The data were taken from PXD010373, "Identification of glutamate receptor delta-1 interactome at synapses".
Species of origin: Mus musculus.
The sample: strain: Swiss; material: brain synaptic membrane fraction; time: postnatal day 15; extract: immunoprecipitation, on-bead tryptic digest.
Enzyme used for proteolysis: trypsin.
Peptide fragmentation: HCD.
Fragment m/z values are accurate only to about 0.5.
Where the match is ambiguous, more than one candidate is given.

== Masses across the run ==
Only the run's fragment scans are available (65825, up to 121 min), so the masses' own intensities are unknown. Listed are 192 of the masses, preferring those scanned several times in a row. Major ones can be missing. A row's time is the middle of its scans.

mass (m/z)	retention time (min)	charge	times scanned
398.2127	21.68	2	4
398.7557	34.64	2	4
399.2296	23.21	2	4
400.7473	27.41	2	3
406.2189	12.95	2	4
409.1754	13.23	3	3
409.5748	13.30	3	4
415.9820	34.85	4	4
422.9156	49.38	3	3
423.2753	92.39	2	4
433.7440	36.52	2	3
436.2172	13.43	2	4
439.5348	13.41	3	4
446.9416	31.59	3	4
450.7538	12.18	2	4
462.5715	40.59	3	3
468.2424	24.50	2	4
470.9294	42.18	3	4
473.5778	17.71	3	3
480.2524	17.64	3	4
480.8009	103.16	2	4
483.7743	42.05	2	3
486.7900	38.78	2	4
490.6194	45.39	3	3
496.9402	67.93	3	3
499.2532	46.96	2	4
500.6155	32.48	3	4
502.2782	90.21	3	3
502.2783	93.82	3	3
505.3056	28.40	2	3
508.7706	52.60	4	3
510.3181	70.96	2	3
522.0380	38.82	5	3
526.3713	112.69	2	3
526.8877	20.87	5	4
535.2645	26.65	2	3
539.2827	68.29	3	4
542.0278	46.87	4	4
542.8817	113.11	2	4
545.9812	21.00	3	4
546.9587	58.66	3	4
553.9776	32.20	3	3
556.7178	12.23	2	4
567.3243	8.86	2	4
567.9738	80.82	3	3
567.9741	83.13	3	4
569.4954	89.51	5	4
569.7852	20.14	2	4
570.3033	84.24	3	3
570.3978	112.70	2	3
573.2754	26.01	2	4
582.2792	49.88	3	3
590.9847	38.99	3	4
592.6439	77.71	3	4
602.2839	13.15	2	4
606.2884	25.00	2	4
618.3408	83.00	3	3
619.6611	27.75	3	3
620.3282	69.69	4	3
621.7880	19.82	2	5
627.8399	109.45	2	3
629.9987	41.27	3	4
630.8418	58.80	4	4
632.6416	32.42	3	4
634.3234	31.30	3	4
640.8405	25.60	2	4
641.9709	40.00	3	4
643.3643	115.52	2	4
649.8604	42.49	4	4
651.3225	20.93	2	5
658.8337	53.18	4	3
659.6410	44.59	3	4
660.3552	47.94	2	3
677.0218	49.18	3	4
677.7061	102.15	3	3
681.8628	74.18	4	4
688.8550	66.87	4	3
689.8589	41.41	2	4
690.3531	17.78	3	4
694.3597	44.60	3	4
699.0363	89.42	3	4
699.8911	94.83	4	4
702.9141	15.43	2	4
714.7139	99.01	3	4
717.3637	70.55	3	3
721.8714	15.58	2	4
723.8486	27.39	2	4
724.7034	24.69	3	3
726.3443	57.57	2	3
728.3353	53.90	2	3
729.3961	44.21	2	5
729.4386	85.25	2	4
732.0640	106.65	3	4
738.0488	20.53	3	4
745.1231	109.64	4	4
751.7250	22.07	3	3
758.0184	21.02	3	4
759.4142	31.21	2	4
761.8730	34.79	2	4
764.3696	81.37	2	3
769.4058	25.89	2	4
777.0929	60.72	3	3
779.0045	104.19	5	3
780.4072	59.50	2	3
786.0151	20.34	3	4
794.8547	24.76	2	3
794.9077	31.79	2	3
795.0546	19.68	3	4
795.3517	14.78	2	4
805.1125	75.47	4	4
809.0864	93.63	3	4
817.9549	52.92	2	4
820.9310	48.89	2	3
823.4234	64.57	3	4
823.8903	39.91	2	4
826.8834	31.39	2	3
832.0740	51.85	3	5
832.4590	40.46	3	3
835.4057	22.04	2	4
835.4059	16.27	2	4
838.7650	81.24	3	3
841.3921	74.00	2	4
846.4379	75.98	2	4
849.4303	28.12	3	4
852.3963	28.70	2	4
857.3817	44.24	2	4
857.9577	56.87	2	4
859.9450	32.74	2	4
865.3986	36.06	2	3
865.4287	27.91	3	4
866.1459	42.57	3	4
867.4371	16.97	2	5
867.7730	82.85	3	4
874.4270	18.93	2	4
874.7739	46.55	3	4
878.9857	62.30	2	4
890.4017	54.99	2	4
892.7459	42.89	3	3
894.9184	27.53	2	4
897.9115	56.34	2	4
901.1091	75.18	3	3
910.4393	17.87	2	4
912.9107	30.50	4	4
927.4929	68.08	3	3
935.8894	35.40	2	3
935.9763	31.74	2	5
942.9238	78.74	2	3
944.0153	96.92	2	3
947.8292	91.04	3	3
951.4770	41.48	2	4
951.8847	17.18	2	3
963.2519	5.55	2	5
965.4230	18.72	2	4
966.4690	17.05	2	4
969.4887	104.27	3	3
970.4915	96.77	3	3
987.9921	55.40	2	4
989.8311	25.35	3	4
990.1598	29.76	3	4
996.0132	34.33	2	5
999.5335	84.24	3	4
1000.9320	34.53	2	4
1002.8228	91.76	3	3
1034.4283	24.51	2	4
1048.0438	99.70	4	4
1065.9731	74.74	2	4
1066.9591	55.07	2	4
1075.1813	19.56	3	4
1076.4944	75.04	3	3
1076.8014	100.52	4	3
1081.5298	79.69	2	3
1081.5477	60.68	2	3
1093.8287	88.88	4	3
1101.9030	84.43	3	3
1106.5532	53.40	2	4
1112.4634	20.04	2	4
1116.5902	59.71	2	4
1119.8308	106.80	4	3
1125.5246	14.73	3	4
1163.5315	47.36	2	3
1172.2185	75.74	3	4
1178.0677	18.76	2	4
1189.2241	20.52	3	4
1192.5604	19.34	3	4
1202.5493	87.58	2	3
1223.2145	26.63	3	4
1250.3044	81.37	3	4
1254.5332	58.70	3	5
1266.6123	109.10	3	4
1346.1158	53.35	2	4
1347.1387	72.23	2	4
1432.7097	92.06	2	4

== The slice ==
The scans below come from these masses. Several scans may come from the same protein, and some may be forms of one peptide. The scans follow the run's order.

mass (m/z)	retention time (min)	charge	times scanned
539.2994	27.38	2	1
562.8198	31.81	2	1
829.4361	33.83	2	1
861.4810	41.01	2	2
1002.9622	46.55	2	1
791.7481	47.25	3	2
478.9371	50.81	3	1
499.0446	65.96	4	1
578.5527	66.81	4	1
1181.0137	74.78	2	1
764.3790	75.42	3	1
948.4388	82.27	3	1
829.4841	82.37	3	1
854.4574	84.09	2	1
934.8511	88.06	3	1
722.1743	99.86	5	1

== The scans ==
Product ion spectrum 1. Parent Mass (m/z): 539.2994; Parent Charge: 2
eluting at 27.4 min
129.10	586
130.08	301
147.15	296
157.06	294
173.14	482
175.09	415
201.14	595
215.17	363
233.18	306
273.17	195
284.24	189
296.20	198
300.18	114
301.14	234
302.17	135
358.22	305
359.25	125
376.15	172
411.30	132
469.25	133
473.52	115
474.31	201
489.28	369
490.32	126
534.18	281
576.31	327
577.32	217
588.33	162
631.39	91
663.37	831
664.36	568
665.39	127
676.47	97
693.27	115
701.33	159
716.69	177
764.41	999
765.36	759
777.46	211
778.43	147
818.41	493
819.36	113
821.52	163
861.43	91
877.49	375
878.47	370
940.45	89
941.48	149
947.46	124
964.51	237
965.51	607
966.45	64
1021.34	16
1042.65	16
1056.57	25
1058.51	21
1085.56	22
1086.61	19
What each peak is: y7 = 764.41, y6 = 663.37, b2 = 201.14, a2 = 173.14, y1 = 175.09, y8 = 877.49, y4 = 489.28, y5 = 576.31, y3-H2O = 358.22, y1-H2O = 157.06, y9 = 964.51, b3-H2O = 296.20, y3 = 376.15, y4 M+1 = 490.32, y9-NH3 = 947.46
Peptide: LSLTSSLNSR
Assignment confidence: 99%
Also possible: none close
From: Ras-specific guanine nucleotide-releasing factor 2 (Rasgrf2, P70392)

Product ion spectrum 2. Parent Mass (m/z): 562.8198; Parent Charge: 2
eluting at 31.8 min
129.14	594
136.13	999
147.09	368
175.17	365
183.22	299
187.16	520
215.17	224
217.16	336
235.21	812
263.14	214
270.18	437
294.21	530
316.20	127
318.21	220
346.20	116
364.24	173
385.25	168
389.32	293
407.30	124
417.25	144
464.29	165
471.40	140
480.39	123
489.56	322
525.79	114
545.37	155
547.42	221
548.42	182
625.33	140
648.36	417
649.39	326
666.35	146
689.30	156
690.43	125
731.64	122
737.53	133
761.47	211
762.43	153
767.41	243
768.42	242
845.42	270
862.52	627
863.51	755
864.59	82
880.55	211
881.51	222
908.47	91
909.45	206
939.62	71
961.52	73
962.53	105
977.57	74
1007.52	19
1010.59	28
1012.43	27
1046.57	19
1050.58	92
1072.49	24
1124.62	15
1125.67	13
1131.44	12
What each peak is: a2 = 235.21, y8 = 862.52, y6 = 648.36, y1 = 175.17, y3 = 389.32, y5 = 547.42, b2 = 263.14, y7 = 761.47, b3 = 364.24, b3-H2O = 346.20, y9 = 961.52
Peptide: YVTLTGTITR
Assignment confidence: 99%
Also possible: none close
From: Transmembrane protein 169 (Tmem169, Q8BG50)

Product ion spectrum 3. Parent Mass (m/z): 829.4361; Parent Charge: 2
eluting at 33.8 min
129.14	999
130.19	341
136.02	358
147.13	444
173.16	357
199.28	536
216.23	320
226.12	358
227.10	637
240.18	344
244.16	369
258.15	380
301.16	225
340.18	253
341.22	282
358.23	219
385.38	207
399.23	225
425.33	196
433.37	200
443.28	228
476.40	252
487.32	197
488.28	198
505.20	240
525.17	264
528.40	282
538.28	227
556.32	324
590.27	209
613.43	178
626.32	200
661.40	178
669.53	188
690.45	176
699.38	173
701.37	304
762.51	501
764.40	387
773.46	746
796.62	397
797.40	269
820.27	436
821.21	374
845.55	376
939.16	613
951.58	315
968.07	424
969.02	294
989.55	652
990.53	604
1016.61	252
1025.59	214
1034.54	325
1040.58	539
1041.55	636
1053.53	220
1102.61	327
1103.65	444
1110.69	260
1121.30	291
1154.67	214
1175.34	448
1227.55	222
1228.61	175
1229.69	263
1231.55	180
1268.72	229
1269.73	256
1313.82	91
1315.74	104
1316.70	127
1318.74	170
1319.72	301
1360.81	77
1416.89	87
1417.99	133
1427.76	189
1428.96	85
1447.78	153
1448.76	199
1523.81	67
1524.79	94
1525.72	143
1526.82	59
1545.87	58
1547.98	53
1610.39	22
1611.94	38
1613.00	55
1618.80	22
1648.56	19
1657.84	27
What each peak is: y1-H2O = 129.14, y10 = 989.55, y1 = 147.13, prec-H2O²⁺ = 820.27, y8 = 845.55, y11 = 1102.61, b5 = 556.32, a5 = 528.40, b3 = 340.18, b5-H2O = 538.28, a4 = 399.23, y4 = 433.37, b6 = 669.53, y12 = 1231.55, y13 = 1318.74, y14 = 1447.78
Peptide: IPESELGSPTLTSAQK
Assignment confidence: 99%
Also possible: none close
From: Tetratricopeptide repeat, ankyrin repeat and coiled-coil containing 2 (Tanc2, A0A140LJD2)

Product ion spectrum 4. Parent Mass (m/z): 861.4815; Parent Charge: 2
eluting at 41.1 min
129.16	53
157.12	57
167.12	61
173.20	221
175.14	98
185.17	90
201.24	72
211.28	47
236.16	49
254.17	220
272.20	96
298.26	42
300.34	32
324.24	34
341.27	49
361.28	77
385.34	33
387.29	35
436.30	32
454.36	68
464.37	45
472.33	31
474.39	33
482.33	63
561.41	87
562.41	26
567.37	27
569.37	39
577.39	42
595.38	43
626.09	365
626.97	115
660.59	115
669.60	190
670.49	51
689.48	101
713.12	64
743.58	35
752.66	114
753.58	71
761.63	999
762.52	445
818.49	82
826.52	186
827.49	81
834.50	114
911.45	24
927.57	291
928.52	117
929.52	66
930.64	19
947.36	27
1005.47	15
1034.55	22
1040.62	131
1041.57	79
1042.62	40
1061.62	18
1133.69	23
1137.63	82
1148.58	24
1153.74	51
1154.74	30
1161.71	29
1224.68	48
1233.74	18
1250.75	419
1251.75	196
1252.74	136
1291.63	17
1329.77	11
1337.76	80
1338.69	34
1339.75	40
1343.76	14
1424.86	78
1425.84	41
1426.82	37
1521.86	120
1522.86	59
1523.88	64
What each peak is: y14²⁺ = 761.63, y11 = 1250.75, y11²⁺ = 626.09, y8 = 927.57, a2 = 173.20, y11 M+1 = 1251.75, y12²⁺ = 669.60, y7 = 826.52, y9 = 1040.62, y14 = 1521.86, y8 M+1 = 928.52, y12-H2O²⁺ = 660.59, y14-H2O²⁺ = 752.66, y6 = 689.48, y1 = 175.14, y5 = 561.41, y7 M+1 = 827.49, y12 = 1337.76, y9 M+1 = 1041.57, y13 = 1424.86, y3 = 361.28, b2 = 201.24, b5-H2O = 454.36, y13²⁺ = 713.12, y14 M+1 = 1522.86, y1-H2O = 157.12, y10 = 1153.74, y8²⁺ = 464.37, b3 = 298.26, y10²⁺ = 577.39, y13 M+1 = 1425.84, b6 = 569.37, y12 M+1 = 1338.69, b4 = 385.34, y4 = 474.39, b5 = 472.33, y10 M+1 = 1154.74, b11 = 1161.71, y5 M+1 = 562.41, a11 = 1133.69, y11-NH3 = 1233.74, b13-H2O = 1343.76
Peptide: SLPSSPLLTHQSISVR
Assignment confidence: 99%
Also possible: none close
From: Tetratricopeptide repeat, ankyrin repeat and coiled-coil containing 2 (Tanc2, A0A140LJD2)

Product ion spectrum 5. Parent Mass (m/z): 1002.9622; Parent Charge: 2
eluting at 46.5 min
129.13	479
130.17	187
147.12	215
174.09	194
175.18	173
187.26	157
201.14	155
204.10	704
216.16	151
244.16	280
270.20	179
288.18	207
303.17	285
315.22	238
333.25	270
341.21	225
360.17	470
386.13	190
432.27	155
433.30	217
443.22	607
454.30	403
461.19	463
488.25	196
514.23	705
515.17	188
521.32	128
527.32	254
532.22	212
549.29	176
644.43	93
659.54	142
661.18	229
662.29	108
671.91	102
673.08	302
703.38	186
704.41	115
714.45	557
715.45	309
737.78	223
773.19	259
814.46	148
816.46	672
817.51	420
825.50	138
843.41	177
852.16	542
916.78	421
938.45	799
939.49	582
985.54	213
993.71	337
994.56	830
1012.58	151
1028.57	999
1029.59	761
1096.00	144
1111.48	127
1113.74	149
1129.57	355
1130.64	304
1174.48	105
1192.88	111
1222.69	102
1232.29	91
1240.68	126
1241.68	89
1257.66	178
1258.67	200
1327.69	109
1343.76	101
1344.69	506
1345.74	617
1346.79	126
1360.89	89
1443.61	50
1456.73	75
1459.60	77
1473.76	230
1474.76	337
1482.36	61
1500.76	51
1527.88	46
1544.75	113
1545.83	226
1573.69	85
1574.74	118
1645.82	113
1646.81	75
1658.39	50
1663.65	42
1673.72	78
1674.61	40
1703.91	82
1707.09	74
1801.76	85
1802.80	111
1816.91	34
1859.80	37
What each peak is: y9 = 1028.57, y9 M+1 = 1029.59, b5-H2O = 514.23, y2 = 204.10, y7 = 816.46, b4-H2O = 443.22, y16²⁺ = 852.16, y12 = 1344.69, y1-H2O = 129.13, b3 = 360.17, b4 = 461.19, y17²⁺ = 916.78, y7 M+1 = 817.51, y10 = 1129.57, prec-H2O²⁺ = 993.71, y10 M+1 = 1130.64, y12²⁺ = 673.08, b2 = 303.17, y3 = 333.25, y14²⁺ = 773.19, y3-H2O = 315.22, y13 = 1473.76, b6 = 661.18, y1 = 147.12, b5 = 532.22, b1 = 174.09, b5-H2O M+1 = 515.17, y6 = 703.38, y11 = 1257.66, y4 = 432.27, y15 = 1645.82, y14 = 1544.75, b16 M+1 = 1802.80, y12-NH3 = 1327.69, b6 M+1 = 662.29, b14 = 1573.69, b16 = 1801.76, y15 M+1 = 1646.81, y13-NH3 = 1456.73, y14-NH3 = 1527.88
Peptide: [Acetyl]-MEGTAESQTPDLRDVEGK
Assignment confidence: 99%
Also possible: none close
From: Leucine rich adaptor protein 1 (Lurap1, Q9D6I9)

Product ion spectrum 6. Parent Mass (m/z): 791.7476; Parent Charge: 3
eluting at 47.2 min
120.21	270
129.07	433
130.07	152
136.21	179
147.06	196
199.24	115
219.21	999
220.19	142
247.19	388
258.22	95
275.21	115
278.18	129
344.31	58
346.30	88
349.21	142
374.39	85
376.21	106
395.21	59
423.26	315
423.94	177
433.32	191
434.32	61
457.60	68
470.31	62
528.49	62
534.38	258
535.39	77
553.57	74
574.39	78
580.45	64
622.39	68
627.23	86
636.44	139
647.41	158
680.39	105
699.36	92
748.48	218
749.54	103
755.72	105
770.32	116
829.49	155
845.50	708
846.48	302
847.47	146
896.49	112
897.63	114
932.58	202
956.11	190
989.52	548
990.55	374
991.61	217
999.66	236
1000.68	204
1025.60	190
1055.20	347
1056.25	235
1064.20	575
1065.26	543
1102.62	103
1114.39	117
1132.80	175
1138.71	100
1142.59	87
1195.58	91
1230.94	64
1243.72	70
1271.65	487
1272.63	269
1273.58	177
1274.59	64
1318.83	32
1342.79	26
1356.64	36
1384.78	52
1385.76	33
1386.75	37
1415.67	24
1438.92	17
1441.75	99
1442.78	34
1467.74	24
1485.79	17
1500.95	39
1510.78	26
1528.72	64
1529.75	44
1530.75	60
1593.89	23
Against scan 3, the neutral mass is about 715.36 Da heavier. Shared peaks include scan 3's y1, y4, y8, y10, y11 and y13. Moved by the same mass: scan 3's b5 to 1271.65 (b11 here), b6 to 1384.78 (b12 here).
What each peak is: a2 = 219.21, y8 = 845.50, y20²⁺ = 1064.20, y10 = 989.52, b11 = 1271.65, y1-H2O = 129.07, b2 = 247.19, y10 M+1 = 990.55, y20-H2O²⁺ = 1055.20, y8²⁺ = 423.26, y8 M+1 = 846.48, Imm-F = 120.21, b11 M+1 = 1272.63, y5 = 534.38, y19²⁺ = 999.66, y7 = 748.48, y9 = 932.58, y1 = 147.06, y4 = 433.32, y18²⁺ = 956.11, y6 = 647.41, b7 or y16²⁺ = 829.49, b11²⁺ = 636.44, b21²⁺ = 1114.39, y2 = 275.21, b3 = 376.21, y7 M+1 = 749.54, y11 = 1102.62, b13 = 1441.75, y2-NH3 = 258.22, b6-NH3 = 699.36, y3 = 346.30, b10 = 1142.59, y5 M+1 = 535.39, b14 = 1528.72, b9²⁺ = 528.49, y4 M+1 = 434.32, b12 = 1384.78, b14 M+1 = 1529.75, b13 M+1 = 1442.78, b12 M+1 = 1385.76, y13 = 1318.83, b14-H2O = 1510.78
Peptide: FVESPRIPESELGSPTLTSAQK
Assignment confidence: 99%
Also possible: none close
From: Tetratricopeptide repeat, ankyrin repeat and coiled-coil containing 2 (Tanc2, A0A140LJD2)

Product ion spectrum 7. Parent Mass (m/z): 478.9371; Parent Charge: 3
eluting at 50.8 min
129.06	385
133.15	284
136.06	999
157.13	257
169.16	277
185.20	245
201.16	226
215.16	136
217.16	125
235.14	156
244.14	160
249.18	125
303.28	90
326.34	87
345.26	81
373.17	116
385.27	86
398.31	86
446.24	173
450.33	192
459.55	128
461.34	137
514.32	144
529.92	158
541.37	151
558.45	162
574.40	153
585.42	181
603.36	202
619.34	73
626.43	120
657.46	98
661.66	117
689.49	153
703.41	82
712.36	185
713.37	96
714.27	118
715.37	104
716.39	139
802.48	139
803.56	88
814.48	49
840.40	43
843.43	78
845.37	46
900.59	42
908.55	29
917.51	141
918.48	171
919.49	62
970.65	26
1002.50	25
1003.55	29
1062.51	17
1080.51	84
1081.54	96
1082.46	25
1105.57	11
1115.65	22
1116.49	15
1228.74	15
What each peak is: Imm-Y = 136.06, a2 or y1-H2O = 157.13, b2 = 185.20, y8-H2O²⁺ = 450.33, y4 = 446.24, y5 = 574.40, y6 = 689.49, y8 = 917.51, y7 = 802.48, y2-NH3 = 215.16, y8²⁺ = 459.55, y12²⁺ = 661.66, y7 M+1 = 803.56, y9 = 1080.51, y3 = 345.26, b8-H2O = 843.43, y8-NH3 = 900.59
Peptide: IAGLYDLDKTLGR
Assignment confidence: 99%
Also possible: none close
From: SNF-related serine/threonine-protein kinase (Snrk, Q8VDU5)

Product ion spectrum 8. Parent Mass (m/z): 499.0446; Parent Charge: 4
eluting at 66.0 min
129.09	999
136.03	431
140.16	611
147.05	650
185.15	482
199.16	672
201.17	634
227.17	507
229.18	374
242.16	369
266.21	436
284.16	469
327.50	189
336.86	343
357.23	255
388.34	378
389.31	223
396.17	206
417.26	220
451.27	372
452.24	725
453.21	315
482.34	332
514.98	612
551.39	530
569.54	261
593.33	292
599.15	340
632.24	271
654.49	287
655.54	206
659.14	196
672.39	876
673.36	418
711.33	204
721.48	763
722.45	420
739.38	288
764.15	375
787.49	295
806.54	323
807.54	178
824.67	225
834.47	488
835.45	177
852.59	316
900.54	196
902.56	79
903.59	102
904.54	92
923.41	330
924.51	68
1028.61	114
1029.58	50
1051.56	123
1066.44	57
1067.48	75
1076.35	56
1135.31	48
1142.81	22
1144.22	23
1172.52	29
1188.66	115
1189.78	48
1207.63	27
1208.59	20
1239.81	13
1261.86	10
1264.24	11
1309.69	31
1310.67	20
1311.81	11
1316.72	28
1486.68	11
What each peak is: y1-H2O = 129.09, y5 = 672.39, b7-H2O = 721.48, b4-H2O = 452.24, y1 = 147.05, b2 = 201.17, y9²⁺ = 514.98, b5-H2O = 551.39, b8-H2O = 834.47, y2 = 284.16, y2-H2O = 266.21, Imm-Y = 136.03, b7-H2O M+1 = 722.45, y5 M+1 = 673.36, y5²⁺ = 336.86, b8 = 852.59, y6 = 787.49, b7 = 739.38, a6 or y5-H2O = 654.49, b5 = 569.54, a8 = 824.67, a7 = 711.33, y7 = 900.54, b8-H2O M+1 = 835.45, b12-H2O = 1188.66, y9 = 1028.61, y9 M+1 = 1029.58
Peptide: EAIRVLGLLGALDPYKHK
Assignment confidence: 99%
Also possible: none close
From: Serine/threonine-protein kinase mTOR (Mtor, Q9JLN9)

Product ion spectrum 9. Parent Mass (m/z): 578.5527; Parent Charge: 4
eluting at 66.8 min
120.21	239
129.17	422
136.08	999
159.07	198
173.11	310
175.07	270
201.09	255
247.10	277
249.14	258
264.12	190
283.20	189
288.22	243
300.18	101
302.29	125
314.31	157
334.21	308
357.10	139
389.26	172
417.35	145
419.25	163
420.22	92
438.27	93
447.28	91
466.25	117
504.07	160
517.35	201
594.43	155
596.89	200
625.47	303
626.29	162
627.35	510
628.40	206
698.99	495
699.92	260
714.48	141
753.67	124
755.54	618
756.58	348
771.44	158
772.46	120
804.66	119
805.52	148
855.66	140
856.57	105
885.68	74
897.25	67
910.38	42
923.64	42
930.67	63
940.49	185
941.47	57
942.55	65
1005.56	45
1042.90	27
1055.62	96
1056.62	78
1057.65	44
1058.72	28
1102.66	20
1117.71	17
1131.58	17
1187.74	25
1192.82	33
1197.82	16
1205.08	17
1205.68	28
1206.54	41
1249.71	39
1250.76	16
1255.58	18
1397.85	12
What each peak is: Imm-Y = 136.08, y6 or y13²⁺ = 755.54, y5 = 627.35, y12²⁺ = 698.99, y11²⁺ = 625.47, y1 = 175.07, y2 = 288.22, y5 M+1 = 628.40, y10²⁺ = 596.89, a2 = 264.12, y8 = 940.49, y13³⁺ = 504.07, y5²⁺ = 314.31, y3 or y11³⁺ = 417.35, y15²⁺ = 855.66, y12³⁺ = 466.25, y9 = 1055.62, y9 M+1 = 1056.62, y8 M+1 = 941.47, y8-NH3 = 923.64, y11 = 1249.71, y10 = 1192.82, y11 M+1 = 1250.76
Peptide: QYYFTVLFGHDGQKPLELR
Assignment confidence: 99%
Also possible: none close
From: Ras-specific guanine nucleotide-releasing factor 2 (Rasgrf2, P70392)

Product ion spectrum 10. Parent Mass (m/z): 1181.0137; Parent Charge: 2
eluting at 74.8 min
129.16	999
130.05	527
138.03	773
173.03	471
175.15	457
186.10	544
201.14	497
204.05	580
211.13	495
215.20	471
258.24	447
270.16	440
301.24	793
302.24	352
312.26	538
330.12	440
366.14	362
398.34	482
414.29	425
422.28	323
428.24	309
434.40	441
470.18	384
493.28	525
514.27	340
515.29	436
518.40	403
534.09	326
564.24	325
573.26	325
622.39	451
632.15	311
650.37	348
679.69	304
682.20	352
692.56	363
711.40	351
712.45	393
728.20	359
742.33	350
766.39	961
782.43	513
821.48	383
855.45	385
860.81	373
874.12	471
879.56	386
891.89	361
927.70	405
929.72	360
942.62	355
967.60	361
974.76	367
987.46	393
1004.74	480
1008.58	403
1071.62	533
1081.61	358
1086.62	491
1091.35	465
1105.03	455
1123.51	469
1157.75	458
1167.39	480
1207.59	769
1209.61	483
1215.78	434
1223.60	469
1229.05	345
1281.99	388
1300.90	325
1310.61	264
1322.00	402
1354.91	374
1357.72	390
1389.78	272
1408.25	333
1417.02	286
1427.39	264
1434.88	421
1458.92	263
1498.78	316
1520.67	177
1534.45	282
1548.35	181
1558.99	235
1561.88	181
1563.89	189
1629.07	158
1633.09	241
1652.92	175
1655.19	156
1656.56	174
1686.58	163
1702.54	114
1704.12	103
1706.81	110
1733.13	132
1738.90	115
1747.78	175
What each peak is: y7 = 766.39, b3 = 301.24, y4 = 493.28, y11 = 1209.61, b2 = 173.03, y20²⁺ = 1123.51, y5 = 622.39, b5 = 515.29, b4 = 414.29, y9 = 1008.58, y8 = 879.56, y3 = 422.28
Peptide: DGQLTDDEMFSNEIGSEAFQK
Assignment confidence: 99%
Also possible: none close
From: GTPase-activating Rap/Ran-GAP domain-like protein 3 (Garnl3, Q3V0G7)

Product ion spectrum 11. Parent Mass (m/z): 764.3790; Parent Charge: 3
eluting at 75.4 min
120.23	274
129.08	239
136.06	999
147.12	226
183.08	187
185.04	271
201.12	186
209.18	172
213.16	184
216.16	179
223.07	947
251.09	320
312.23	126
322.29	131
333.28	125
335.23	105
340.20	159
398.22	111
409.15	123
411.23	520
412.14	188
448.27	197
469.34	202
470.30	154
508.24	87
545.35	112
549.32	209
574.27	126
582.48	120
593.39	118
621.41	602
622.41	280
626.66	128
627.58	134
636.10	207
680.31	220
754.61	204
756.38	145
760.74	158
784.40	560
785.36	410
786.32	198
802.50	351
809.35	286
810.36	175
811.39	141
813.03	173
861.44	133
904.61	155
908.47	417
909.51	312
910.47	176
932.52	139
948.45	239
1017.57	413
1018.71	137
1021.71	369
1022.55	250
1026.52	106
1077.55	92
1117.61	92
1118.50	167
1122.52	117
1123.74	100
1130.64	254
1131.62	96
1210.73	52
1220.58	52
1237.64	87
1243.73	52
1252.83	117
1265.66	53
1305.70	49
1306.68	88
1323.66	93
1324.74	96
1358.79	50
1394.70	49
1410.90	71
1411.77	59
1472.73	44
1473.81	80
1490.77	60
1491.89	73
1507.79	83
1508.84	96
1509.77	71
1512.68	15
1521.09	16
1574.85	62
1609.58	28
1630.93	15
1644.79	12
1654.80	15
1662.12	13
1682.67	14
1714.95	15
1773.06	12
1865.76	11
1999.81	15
What each peak is: Imm-Y = 136.06, b6 = 621.41, b7 = 784.40, b4 = 411.23, y8 = 908.47, y9 = 1021.71, y8 M+1 = 909.51, y7 = 809.35, b6 M+1 = 622.41, y9 M+1 = 1022.55, y1-H2O = 129.08, y1 = 147.12, y6 = 680.31, y5 = 549.32, b12²⁺ = 636.10, y14²⁺ = 754.61, y4 = 448.27, b4 M+1 = 412.14, y7 M+1 = 810.36, b2 = 209.18, b3 = 340.20, a7 = 756.38, a3 = 312.23, y10 = 1122.52, y3 = 335.23, y14 M+1 = 1508.84, y12 M+1 = 1324.74, y12 = 1323.66, y20²⁺ = 1077.55, y12-NH3 = 1306.68, b5 = 508.24, y14 = 1507.79, y13 = 1410.90, y14-NH3 = 1490.77, y13 M+1 = 1411.77, y12-H2O = 1305.70
Peptide: HAMAPIYPSSNTLVEMTLGMK
Assignment confidence: 99%
Also possible: none close
From: Serine/threonine-protein kinase TBK1 (Tbk1, Q9WUN2)

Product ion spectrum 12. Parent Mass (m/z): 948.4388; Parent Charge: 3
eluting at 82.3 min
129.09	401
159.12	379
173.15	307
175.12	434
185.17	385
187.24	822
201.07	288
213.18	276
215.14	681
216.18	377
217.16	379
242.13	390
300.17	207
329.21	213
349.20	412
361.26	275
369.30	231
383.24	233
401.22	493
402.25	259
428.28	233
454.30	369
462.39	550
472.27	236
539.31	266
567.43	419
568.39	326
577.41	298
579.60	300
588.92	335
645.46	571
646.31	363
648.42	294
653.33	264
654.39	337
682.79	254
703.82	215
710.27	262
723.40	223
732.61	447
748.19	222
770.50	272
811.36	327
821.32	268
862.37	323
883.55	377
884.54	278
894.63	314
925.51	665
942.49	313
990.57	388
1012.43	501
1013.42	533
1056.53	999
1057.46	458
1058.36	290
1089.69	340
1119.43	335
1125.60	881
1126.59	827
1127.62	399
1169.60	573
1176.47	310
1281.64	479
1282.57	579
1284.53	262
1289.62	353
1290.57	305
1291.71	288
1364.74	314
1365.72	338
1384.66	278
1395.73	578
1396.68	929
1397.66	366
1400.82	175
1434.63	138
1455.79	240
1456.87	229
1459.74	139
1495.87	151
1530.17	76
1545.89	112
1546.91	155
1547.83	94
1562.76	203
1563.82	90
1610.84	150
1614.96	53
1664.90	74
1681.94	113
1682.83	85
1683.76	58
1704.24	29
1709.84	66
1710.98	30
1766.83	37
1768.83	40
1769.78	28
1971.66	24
What each peak is: y9 = 1056.53, y8 = 925.51, y10 = 1169.60, b11²⁺ = 645.46, y4 = 462.39, y9 M+1 = 1057.46, y1 = 175.12, y3 = 349.20, b4 = 454.30, b11 = 1289.62, b19-H2O²⁺ = 1089.69, b10²⁺ = 588.92, y7 = 811.36, b16²⁺ = 894.63, prec-H2O³⁺ = 942.49, b10 = 1176.47, b11 M+1 = 1290.57, y5 = 577.41, y6 = 648.42, y12 = 1384.66, y13 = 1455.79, y13 M+1 = 1456.87, b3-NH3 = 300.17, b13 = 1459.74
Peptide: TSQHFNEMSNLVASQIMNYADISSR
Assignment confidence: 99%
Also possible: none close
From: Ras-specific guanine nucleotide-releasing factor 2 (Rasgrf2, P70392)

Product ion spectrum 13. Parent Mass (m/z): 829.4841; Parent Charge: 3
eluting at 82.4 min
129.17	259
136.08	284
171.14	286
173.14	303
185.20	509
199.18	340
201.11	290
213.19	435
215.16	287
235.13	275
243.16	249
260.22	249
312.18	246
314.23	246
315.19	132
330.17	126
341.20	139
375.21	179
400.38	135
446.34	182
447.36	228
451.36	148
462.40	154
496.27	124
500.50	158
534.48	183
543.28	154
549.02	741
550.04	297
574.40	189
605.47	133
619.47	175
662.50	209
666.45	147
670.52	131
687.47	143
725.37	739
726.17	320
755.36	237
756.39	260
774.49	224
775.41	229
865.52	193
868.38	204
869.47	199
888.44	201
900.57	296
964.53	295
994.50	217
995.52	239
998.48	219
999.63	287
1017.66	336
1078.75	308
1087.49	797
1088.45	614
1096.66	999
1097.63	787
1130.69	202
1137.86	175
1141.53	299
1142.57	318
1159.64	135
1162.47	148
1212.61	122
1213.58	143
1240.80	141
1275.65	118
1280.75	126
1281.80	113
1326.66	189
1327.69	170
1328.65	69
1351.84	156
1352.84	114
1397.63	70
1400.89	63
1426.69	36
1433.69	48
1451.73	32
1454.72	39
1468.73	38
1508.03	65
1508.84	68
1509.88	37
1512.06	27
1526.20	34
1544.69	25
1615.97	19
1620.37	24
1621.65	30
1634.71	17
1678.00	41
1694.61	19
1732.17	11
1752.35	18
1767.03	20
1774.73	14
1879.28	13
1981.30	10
What each peak is: y10 = 1096.66, y22²⁺ = 1087.49, y10 M+1 = 1097.63, y10²⁺ = 549.02, y22³⁺ = 725.37, a2 = 185.20, b2 = 213.19, y8 = 900.57, y9 = 999.63, b3 = 314.23, y6 = 662.50, y3 = 375.21, y23²⁺ = 1137.86, y9²⁺ = 500.50, y13 = 1351.84, y4 = 462.40, y7²⁺ = 400.38, y11²⁺ = 605.47, y12 = 1280.75, y13 M+1 = 1352.84, y12 M+1 = 1281.80, y15 M+1 = 1508.84, y15 = 1508.03, y17 = 1678.00
Peptide: VITPPTSIGLGVAAIPVTHSLSLSR
Assignment confidence: 99%
Also possible: none close
From: GTPase-activating Rap/Ran-GAP domain-like protein 3 (Garnl3, Q3V0G7)

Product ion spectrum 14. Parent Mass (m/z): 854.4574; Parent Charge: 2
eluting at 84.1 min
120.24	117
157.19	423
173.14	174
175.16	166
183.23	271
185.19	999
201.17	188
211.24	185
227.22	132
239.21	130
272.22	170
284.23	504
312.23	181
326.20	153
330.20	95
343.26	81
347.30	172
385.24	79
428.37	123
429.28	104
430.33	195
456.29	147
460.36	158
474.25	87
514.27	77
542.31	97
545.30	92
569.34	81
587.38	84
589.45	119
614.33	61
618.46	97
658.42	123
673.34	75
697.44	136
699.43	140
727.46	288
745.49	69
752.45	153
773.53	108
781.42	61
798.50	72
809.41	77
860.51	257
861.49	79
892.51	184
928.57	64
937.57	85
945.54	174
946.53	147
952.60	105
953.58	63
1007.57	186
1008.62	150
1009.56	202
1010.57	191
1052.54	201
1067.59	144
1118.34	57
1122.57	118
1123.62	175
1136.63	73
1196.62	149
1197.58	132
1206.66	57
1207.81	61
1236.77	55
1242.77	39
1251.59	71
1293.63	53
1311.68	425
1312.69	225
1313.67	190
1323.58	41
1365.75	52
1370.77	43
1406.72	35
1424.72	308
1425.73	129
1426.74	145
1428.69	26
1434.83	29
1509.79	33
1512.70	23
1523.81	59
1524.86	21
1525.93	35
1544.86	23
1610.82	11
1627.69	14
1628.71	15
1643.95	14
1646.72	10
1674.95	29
What each peak is: b2 = 185.19, b3 = 284.23, y11 = 1311.68, a2 = 157.19, y12 = 1424.72, y11 M+1 = 1312.69, y3 = 347.30, y4 = 460.36, y6 = 752.45, y10 = 1196.62, y9 = 1067.59, y10 M+1 = 1197.58, y12 M+1 = 1425.73, y5 = 589.45, y8 = 952.60, y3-NH3 = 330.20, a9 = 928.57, y8 M+1 = 953.58, y13 = 1523.81, y11-H2O = 1293.63, y12-H2O = 1406.72, b14-NH3 = 1544.86, y13 M+1 = 1524.86
Peptide: ALVIDEDSLYELSLK
Assignment confidence: 99%
Also possible: none close
From: Ras-specific guanine nucleotide-releasing factor 2 (Rasgrf2, P70392)

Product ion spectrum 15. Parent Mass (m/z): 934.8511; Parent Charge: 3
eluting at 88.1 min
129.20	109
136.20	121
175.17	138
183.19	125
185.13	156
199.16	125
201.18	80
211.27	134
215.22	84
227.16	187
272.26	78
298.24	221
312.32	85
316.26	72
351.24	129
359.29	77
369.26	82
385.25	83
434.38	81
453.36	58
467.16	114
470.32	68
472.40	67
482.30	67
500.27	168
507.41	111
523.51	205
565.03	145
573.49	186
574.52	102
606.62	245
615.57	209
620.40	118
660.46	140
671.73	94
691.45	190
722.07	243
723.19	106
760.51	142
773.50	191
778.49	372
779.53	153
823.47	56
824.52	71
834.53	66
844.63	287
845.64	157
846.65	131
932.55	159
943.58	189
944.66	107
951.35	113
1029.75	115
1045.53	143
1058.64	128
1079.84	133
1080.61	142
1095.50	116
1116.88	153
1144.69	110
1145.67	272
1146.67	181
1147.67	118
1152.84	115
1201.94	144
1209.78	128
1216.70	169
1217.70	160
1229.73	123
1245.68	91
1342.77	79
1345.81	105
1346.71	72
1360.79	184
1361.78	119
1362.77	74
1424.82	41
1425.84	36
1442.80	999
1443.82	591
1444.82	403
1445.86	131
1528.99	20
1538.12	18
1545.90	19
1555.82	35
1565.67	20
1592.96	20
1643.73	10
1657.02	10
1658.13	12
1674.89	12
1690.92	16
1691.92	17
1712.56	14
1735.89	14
What each peak is: y14 = 1442.80, y14 M+1 = 1443.82, b8 or y15²⁺ = 778.49, y8 = 844.63, y11 = 1145.67, y14²⁺ = 722.07, b11²⁺ = 523.51, y7 = 773.50, b7 = 691.45, y9 = 943.58, y5 or y11²⁺ = 573.49, b14 = 1360.79, y12 = 1216.70, y12 M+1 = 1217.70, b10 = 932.55, y8 M+1 = 845.64, b11 = 1045.53, b8-H2O = 760.51, y1 = 175.17, a4 = 351.24, y10 = 1058.64, b13-H2O = 1229.73, b14 M+1 = 1361.78, b6 = 620.40, b5 = 507.41, y9 M+1 = 944.66, y13 = 1345.81, b14-H2O = 1342.77, y3 = 359.29, y13 M+1 = 1346.71, y4 = 472.40, y14-H2O = 1424.82, y14-H2O M+1 = 1425.84, y15 = 1555.82, y16 M+1 = 1658.13, y16 = 1657.02
Peptide: GLAHQLASPGLTTLPEASDVASITLALR
Assignment confidence: 98%
Also possible: none close
From: Serine/threonine-protein kinase mTOR (Mtor, Q9JLN9)

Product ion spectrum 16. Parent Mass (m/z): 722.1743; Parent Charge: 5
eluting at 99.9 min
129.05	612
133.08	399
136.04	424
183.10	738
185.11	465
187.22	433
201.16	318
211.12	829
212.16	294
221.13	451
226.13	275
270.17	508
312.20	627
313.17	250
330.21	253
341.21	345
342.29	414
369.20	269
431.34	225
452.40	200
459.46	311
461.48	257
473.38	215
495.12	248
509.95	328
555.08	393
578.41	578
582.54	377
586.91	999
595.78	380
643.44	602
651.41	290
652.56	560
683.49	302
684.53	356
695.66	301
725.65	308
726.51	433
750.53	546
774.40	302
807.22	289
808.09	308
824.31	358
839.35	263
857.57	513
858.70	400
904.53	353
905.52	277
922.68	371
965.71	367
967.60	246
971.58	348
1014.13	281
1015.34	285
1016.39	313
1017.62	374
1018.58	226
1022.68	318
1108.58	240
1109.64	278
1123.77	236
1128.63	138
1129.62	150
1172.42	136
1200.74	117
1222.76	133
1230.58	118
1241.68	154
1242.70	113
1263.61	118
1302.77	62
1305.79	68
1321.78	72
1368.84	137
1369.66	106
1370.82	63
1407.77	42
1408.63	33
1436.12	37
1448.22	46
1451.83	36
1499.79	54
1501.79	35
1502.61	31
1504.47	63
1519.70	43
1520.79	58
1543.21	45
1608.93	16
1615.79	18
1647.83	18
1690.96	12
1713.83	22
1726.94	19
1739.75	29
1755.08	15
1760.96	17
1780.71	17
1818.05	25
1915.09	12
What each peak is: y1-H2O = 129.05, b12²⁺ = 652.56, y12²⁺ = 750.53, y14²⁺ = 857.57, y9²⁺ = 555.08, b11²⁺ = 595.78, y5 = 582.54, y16²⁺ = 965.71, y8 = 971.58, y17²⁺ = 1022.68, b9 = 1016.39, b8²⁺ = 459.46, y13²⁺ = 807.22, b2 = 226.13, b15²⁺ = 839.35, y9 = 1108.58, y11 = 1368.84, b11-H2O = 1172.42, y11 M+1 = 1369.66, b26-H2O²⁺ = 1504.47, y12 = 1499.79, y25-H2O²⁺ = 1451.83, y30²⁺ = 1739.75, y14 = 1713.83
Peptide: KPPINHDDVSSIFLNSETIMFLHEIFHQGLK
Assignment confidence: 99%
Also possible: none close
From: Ras-specific guanine nucleotide-releasing factor 2 (Rasgrf2, P70392)

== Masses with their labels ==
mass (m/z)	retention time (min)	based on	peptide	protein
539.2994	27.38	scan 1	LSLTSSLNSR	Rasgrf2
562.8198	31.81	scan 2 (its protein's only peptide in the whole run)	YVTLTGTITR	Tmem169 (rests on one peptide)
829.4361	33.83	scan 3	IPESELGSPTLTSAQK	Tanc2
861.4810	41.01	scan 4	SLPSSPLLTHQSISVR	Tanc2
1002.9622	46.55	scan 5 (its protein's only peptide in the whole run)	[Acetyl]-MEGTAESQTPDLRDVEGK	Lurap1 (rests on one peptide)
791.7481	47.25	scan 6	FVESPRIPESELGSPTLTSAQK	Tanc2
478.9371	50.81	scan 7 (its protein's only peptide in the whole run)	IAGLYDLDKTLGR	Snrk (rests on one peptide)
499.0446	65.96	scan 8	EAIRVLGLLGALDPYKHK	Mtor
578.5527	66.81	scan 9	QYYFTVLFGHDGQKPLELR	Rasgrf2
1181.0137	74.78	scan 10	DGQLTDDEMFSNEIGSEAFQK	Garnl3
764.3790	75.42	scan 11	HAMAPIYPSSNTLVEMTLGMK	Tbk1
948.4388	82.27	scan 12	TSQHFNEMSNLVASQIMNYADISSR	Rasgrf2
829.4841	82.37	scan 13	VITPPTSIGLGVAAIPVTHSLSLSR	Garnl3
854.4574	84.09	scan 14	ALVIDEDSLYELSLK	Rasgrf2
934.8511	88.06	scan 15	GLAHQLASPGLTTLPEASDVASITLALR	Mtor
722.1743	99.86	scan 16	KPPINHDDVSSIFLNSETIMFLHEIFHQGLK	Rasgrf2

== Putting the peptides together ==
- Scans 1, 9, 12, 14 and 16: 5 peptides of Ras-specific guanine nucleotide-releasing factor 2 (Rasgrf2, P70392). These scans cover residues 96-114, 281-311, 744-753, 998-1022 and 1168-1182 of its 1189 residues.
- Scans 3, 4 and 6: 3 peptides of Tetratricopeptide repeat, ankyrin repeat and coiled-coil containing 2 (Tanc2, A0A140LJD2). These scans cover residues 61-76 and 92-113 of its 152 residues.
- Scans 8 and 15: 2 peptides of Serine/threonine-protein kinase mTOR (Mtor, Q9JLN9). These scans cover residues 560-587 and 883-900 of its 2549 residues.
- Scans 10 and 13: 2 peptides of GTPase-activating Rap/Ran-GAP domain-like protein 3 (Garnl3, Q3V0G7). These scans cover residues 235-255 and 899-923 of its 1038 residues.